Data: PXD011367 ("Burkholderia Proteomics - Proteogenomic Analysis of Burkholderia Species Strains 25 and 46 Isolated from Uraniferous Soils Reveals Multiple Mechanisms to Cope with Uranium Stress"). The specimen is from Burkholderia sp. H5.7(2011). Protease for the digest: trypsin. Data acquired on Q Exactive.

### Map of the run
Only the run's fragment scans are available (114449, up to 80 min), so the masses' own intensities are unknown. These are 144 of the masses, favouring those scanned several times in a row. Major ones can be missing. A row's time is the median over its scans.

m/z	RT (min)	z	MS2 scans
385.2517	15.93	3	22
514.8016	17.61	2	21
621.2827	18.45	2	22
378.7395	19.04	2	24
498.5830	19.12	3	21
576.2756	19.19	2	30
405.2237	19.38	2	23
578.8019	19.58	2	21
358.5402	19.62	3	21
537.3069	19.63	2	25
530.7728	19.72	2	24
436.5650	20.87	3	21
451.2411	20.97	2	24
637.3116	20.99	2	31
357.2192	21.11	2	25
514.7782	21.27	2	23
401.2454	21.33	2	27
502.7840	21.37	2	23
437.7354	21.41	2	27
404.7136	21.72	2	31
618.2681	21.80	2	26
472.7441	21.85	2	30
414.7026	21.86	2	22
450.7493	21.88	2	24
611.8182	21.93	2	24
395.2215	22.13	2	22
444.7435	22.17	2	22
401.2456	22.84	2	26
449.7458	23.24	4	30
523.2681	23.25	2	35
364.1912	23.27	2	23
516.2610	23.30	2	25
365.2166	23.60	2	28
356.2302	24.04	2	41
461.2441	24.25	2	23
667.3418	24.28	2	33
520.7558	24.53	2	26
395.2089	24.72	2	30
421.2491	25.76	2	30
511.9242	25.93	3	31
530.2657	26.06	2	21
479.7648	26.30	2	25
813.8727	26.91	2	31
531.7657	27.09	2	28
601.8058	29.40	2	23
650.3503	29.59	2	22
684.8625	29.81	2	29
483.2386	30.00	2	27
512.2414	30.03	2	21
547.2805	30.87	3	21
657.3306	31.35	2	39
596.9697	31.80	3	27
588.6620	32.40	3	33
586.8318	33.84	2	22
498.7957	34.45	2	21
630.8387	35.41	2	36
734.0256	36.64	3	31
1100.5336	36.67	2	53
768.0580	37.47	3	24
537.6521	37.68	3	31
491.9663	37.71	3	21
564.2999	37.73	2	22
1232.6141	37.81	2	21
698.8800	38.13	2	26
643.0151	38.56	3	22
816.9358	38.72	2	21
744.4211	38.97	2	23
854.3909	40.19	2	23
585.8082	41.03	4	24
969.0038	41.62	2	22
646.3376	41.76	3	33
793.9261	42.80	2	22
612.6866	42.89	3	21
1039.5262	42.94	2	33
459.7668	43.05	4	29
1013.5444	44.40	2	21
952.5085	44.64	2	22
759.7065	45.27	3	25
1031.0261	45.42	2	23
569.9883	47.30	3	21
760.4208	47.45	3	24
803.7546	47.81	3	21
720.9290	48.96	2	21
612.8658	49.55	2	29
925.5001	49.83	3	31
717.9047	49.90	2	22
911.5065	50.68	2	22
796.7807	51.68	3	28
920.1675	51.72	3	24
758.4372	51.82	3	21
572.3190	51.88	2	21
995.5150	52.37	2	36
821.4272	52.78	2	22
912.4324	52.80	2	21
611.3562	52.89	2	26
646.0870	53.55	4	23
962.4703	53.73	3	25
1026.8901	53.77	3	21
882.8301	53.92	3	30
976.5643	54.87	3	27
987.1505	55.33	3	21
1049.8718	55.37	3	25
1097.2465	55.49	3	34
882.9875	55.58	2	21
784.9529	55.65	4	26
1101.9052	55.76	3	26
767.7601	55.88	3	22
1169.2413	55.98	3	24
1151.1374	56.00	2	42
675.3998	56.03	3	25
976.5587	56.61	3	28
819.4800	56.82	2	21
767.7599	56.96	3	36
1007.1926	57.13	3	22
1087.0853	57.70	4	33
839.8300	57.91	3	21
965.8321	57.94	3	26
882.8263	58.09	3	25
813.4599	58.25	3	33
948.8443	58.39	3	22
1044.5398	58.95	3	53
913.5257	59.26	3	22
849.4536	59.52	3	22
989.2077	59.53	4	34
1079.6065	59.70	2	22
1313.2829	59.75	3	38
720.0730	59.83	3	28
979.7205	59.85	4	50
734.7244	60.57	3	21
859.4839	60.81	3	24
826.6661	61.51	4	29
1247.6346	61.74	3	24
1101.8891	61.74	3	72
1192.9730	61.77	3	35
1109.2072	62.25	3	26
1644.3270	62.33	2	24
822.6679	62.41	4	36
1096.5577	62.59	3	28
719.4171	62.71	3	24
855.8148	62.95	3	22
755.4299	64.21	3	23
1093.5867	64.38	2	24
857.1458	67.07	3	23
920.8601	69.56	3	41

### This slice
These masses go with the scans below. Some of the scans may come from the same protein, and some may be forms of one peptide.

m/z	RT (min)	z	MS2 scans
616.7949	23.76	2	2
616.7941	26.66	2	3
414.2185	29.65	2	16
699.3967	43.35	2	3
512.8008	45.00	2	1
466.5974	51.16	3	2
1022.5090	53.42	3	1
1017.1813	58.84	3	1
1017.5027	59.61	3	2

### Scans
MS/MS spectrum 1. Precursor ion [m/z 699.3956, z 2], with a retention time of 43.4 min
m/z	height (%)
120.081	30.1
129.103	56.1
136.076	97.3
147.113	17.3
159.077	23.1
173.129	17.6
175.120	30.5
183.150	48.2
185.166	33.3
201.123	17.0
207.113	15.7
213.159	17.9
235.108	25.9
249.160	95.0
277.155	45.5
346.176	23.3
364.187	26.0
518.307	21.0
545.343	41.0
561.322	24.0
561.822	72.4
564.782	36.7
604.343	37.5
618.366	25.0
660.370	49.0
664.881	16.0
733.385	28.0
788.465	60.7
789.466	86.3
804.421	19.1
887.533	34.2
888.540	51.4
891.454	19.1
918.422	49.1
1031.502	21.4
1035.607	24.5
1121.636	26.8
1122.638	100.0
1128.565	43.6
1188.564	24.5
Fragment matches:
ion	m/z
Imm-Y	136.08
a2	249.16
y7	788.47
y6	660.37
b2	277.16
y5	545.34
y8	887.53
y1	175.12
Imm-F	120.08
y10	1121.64
b3	364.19
y10++	561.32
b3-H2O	346.18
Candidate sequences:
* YLSFVKDVLASR	0.99

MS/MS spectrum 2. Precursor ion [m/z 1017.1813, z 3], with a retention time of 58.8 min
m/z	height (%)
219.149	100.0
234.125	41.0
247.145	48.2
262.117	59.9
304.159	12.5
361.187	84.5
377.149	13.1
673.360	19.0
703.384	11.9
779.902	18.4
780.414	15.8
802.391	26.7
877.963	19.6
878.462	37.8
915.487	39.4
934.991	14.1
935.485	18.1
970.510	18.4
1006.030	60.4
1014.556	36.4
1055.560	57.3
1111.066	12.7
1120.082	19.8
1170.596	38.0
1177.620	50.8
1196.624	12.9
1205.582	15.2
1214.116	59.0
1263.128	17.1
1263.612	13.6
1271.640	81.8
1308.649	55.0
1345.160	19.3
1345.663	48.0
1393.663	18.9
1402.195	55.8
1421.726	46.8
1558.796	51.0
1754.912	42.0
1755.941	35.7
Fragment matches:
ion	m/z
a2	219.15
b3	361.19
y22++	1271.64
y17++	1006.03
FN internal	262.12
y21++	1214.12
y18++	1055.56
y24++	1402.20
y10	1308.65
y12	1558.80
y9	1177.62
b2	247.15
y23++ 13C	1345.66
y11	1421.73
y14	1754.91
FN-CO internal	234.13
y7	915.49
y14++ 13C	878.46
y8	1014.56
y6	802.39
y19++	1120.08
y14++	877.96
y23++	1345.16
y5	673.36
y24-NH3++	1393.66
y12++	779.90
y16++	970.51
y15++ 13C	935.49
y22-NH3++	1263.13
y15++	934.99
y19-H2O++	1111.07
y2	304.16
Candidate sequences:
* VFNFDTSEVAANPVHLMYVLEQQIER	0.99

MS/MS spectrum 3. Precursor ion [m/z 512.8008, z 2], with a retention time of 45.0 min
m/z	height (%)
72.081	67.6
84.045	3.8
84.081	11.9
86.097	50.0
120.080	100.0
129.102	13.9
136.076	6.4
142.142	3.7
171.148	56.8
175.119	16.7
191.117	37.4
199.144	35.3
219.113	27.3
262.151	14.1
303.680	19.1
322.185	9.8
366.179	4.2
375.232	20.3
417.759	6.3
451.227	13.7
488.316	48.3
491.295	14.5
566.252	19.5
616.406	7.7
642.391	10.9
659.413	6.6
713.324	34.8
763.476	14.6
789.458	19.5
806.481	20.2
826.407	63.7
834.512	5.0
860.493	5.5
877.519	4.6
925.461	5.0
Fragment matches:
ion	m/z
Imm-F	120.08
Imm-L/I	86.10
y4	488.32
a2	191.12
b2	219.11
y3	375.23
y6	806.48
y6-NH3	789.46
y1	175.12
y2	262.15
y5-NH3	642.39
y5	659.41
y7-NH3	860.49
y7	877.52
b3	366.18
Candidate sequences:
* FAFK[+43.0058]ILSR	0.90

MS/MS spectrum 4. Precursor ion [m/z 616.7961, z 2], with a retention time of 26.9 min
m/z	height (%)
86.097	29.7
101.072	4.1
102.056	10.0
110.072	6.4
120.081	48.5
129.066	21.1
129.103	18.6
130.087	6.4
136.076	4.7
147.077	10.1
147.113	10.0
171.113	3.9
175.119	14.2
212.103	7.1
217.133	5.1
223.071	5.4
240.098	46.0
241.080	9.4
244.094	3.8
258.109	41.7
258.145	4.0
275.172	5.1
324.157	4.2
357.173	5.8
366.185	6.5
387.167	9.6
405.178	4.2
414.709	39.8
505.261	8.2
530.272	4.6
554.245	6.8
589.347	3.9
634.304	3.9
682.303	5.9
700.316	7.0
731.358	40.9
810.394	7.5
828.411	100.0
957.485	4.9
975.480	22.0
Fragment matches:
ion	m/z
y7	828.41
Imm-F	120.08
b2-H2O	240.10
b2	258.11
y6	731.36
y7++	414.71
y8	975.48
y1-H2O	129.10
a1	102.06
y1	147.11
b3-H2O	387.17
b2-NH3	241.08
y4	505.26
y7-H2O	810.39
PPETE internal	554.25
y6++	366.19
y1-NH3	130.09
PPETEQ internal	682.30
y2	275.17
PPE internal	324.16
b3	405.18
Imm-Q	101.07
y2-NH3	258.15
y5	634.30
Candidate sequences:
* EQFPPETEQK	0.99

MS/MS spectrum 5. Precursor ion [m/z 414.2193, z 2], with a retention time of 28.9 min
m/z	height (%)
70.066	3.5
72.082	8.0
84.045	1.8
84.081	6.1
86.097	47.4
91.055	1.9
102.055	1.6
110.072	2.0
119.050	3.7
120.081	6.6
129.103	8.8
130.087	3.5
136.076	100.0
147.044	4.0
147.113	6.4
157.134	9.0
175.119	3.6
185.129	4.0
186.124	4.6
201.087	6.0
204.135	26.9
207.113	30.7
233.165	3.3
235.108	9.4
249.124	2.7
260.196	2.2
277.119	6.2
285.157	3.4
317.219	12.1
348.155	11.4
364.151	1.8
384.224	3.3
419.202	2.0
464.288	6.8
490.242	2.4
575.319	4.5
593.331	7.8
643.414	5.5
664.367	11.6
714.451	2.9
Fragment matches:
ion	m/z
Imm-Y	136.08
Imm-L/I	86.10
a2	207.11
y2	204.14
y3	317.22
y6	664.37
AEF internal	348.16
b2	235.11
y1-H2O	129.10
y5	593.33
y4	464.29
Imm-F	120.08
y1	147.11
EF internal	277.12
Imm-K-NH3	84.08
AE internal	201.09
y2-H2O	186.12
y5-H2O	575.32
y1-NH3	130.09
EF-CO internal	249.12
b3	364.15
Imm-E-H2O	84.05
Imm-E	102.06
Candidate sequences:
* YAEFIGK	0.99

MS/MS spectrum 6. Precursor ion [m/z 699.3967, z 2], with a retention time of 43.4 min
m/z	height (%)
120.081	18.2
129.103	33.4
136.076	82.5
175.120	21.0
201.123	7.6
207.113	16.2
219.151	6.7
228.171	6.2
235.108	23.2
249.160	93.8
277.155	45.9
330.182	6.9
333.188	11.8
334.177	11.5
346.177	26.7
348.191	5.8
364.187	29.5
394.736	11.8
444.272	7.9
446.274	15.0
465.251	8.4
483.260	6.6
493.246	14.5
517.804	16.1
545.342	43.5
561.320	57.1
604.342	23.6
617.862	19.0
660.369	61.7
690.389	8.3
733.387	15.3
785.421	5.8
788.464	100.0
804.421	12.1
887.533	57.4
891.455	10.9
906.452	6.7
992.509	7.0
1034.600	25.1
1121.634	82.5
Same precursor as scan 1 and at about the same time. The peaks in common include scan 1's b3, y1, y5, y6, y7, y8, y10 and y10++.
Fragment matches:
ion	m/z
y7	788.46
a2	249.16
Imm-Y	136.08
y10	1121.63
y6	660.37
y8	887.53
y10++	561.32
b2	277.16
y5	545.34
b3	364.19
b3-H2O	346.18
y9	1034.60
SF internal	235.11
y1	175.12
y11++	617.86
Imm-F	120.08
SF-CO internal	207.11
y9++	517.80
y4	446.27
b4-H2O	493.25
y3	333.19
y7++	394.74
SFV internal	334.18
precursor-H2O++	690.39
y8++	444.27
LS internal	201.12
LSF-H2O internal	330.18
VK internal	228.17
LSF internal	348.19
Candidate sequences:
* YLSFVKDVLASR	0.99

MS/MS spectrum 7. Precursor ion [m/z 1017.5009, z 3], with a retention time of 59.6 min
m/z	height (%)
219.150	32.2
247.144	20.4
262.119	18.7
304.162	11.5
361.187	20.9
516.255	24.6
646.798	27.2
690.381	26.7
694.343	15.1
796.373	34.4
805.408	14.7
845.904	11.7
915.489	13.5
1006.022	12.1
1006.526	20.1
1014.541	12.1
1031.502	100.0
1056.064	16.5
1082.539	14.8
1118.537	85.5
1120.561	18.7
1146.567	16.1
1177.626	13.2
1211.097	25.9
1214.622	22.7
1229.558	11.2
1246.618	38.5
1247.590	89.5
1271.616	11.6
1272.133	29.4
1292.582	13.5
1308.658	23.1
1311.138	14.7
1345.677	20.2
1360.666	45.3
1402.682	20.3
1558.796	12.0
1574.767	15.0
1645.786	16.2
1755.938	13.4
Relative to scan 2, this peptide measures about 0.96 Da heavier. Shared peaks include scan 2's b2, b3, y2, y7, y8, y9, y10 and y12. Moved by the same mass, divided by the ion's charge: that scan's y17++ to 1006.53, y19++ to 1120.56, y21++ to 1214.62, y22++ to 1272.13, y24++ to 1402.68.
Fragment matches:
ion	m/z
a2	219.15
y22++	1272.13
y10	1308.66
y21++	1214.62
b3	361.19
b2	247.14
y24++	1402.68
y23++	1345.68
y17++	1006.53
y19++	1120.56
y18++	1056.06
y7	915.49
y9	1177.63
y8	1014.54
y12	1558.80
y2	304.16
Candidate sequences:
* VFNFDTSEVAAN[+0.9840]PVHLMYVLEQQIER	0.70

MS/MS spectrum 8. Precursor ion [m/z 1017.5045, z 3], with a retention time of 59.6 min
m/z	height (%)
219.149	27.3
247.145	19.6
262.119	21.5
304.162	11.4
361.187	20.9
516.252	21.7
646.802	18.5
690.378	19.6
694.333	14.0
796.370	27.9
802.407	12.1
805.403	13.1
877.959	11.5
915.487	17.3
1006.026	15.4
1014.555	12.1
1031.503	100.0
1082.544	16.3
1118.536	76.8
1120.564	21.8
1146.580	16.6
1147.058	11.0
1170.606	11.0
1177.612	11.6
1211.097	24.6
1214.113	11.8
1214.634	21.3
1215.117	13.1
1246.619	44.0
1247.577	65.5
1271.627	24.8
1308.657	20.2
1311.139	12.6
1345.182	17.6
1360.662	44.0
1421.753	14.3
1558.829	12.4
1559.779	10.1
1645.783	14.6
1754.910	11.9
Fragment matches:
ion	m/z
a2	219.15
y22++	1271.63
b3	361.19
y10	1308.66
b2	247.15
y23++	1345.18
y7	915.49
y17++	1006.03
y11	1421.75
y12	1558.83
y6	802.41
y8	1014.56
y14	1754.91
y21++	1214.11
y9	1177.61
y14++	877.96
y2	304.16
Candidate sequences:
* VFNFDTSEVAANPVHLMYVLEQQIER via the M+1 peak	0.85
* VFN[+0.9840]FDTSEVAANPVHLMYVLEQQIER	0.10

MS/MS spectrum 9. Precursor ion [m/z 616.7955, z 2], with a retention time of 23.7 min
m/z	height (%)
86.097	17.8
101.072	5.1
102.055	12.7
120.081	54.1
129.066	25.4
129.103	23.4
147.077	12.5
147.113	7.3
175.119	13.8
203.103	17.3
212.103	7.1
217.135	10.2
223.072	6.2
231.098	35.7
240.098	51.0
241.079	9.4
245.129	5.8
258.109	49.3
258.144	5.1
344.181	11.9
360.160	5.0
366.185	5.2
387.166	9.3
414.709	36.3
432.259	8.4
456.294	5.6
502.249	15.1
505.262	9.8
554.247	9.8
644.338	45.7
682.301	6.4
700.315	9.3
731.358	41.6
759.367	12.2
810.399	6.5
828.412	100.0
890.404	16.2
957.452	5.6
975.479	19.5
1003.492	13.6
Same precursor as scan 4, but 3 min earlier. Shared peaks include that scan's b2, y1, y4, y6, y6++, y7, y7++ and y8.
Fragment matches:
ion	m/z
y7	828.41
Imm-F	120.08
b2-H2O	240.10
b2	258.11
y6	731.36
y7++	414.71
ET internal	231.10
y1-H2O	129.10
y8	975.48
ET-CO internal	203.10
a1	102.06
FP-CO internal	217.14
PPETE internal	554.25
y4	505.26
b2-NH3	241.08
b3-H2O	387.17
y1	147.11
y7-H2O	810.40
PPETEQ internal	682.30
FP internal	245.13
y6++	366.19
Imm-Q	101.07
y2-NH3	258.14
Candidate sequences:
* EQFPPETEQK	0.99

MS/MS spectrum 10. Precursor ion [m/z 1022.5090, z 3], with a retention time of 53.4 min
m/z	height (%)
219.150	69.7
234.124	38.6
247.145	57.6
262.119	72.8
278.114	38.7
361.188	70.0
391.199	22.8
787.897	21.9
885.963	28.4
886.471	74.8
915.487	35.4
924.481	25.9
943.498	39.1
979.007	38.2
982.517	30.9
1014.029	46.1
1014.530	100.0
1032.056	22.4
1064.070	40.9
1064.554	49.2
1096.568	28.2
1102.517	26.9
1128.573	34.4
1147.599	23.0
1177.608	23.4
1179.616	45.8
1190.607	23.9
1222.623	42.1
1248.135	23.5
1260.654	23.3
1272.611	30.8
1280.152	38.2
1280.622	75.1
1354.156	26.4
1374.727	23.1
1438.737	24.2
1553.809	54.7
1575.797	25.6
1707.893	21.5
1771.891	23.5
Against scan 2, this peptide measures about 15.98 Da heavier. Recurring here: that scan's b2, b3, y7 and y9. Shifted by that mass, divided by the ion's charge: scan 2's y12++ to 787.90, y14++ to 885.96, y17++ to 1014.03.
Fragment matches:
ion	m/z
y17++ 13C	1014.53
b3	361.19
a2	219.15
b2	247.15
y17++	1014.03
y7	915.49
y14++	885.96
y9	1177.61
y10-CH4SO	1260.65
y12++	787.90
Candidate sequences:
* VFNFDTSEVAANPVHLM[+15.9949]YVLEQQIER	0.90

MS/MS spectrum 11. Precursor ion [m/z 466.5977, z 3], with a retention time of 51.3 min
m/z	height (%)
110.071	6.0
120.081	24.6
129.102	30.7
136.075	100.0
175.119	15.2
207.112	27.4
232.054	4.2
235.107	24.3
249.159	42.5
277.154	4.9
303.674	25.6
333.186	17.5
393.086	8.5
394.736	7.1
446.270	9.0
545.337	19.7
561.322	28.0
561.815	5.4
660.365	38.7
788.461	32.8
Same neutral mass as scan 1, at another charge, but 8 min later. The peaks in common include that scan's b2, y1, y5, y6, y7 and y10++.
Fragment matches:
ion	m/z
Imm-Y	136.08
a2	249.16
y6	660.37
y7	788.46
y10++	561.32
SF-CO internal	207.11
Imm-F	120.08
SF internal	235.11
y5	545.34
y3	333.19
y1	175.12
y4	446.27
y7++	394.74
b2	277.15
Candidate sequences:
* YLSFVKDVLASR	0.99

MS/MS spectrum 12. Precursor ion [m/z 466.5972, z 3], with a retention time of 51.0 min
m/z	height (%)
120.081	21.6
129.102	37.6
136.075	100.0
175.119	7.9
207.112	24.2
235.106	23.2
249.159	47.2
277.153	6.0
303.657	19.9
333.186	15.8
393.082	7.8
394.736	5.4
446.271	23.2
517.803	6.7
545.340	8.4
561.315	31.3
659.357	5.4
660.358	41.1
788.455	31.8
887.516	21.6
Same precursor as scan 11 and at about the same time. Recurring here: scan 11's y1, y3, y4, y5, y6, y7, y7++ and y10++.
Fragment matches:
ion	m/z
Imm-Y	136.08
a2	249.16
y6	660.36
y7	788.46
y10++	561.32
SF-CO internal	207.11
SF internal	235.11
y4	446.27
y8	887.52
Imm-F	120.08
y3	333.19
y5	545.34
y1	175.12
y9++	517.80
b2	277.15
y7++	394.74
Candidate sequences:
* YLSFVKDVLASR	0.99

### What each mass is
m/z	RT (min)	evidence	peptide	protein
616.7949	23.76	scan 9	EQFPPETEQK	PrkA AAA domain-containing protein (A0AA88Z2D6)
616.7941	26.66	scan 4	EQFPPETEQK	PrkA AAA domain-containing protein (A0AA88Z2D6)
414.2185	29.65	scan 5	YAEFIGK	PrkA AAA domain-containing protein (A0AA88Z2D6)
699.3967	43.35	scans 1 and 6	YLSFVKDVLASR	PrkA AAA domain-containing protein (A0AA88Z2D6)
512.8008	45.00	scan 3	FAFK[+43.0058]ILSR	PrkA AAA domain-containing protein (A0AA88Z2D6)
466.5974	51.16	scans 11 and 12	YLSFVKDVLASR	PrkA AAA domain-containing protein (A0AA88Z2D6)
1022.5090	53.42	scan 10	VFNFDTSEVAANPVHLM[+15.9949]YVLEQQIER	PrkA AAA domain-containing protein (A0AA88Z2D6)
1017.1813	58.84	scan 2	VFNFDTSEVAANPVHLMYVLEQQIER	PrkA AAA domain-containing protein (A0AA88Z2D6)
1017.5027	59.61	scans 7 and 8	VFNFDTSEVAANPVHLMYVLEQQIER via the M+1 peak	PrkA AAA domain-containing protein (A0AA88Z2D6)

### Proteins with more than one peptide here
- Scans 1, 2, 3, 4, 5, 6, 8, 9, 10, 11 and 12: 5 peptides of PrkA AAA domain-containing protein (DM43_3556, A0AA88Z2D6, Burkholderia cepacia). These scans cover residues 419-481 of its 640 residues. Scan 7 may belong here too.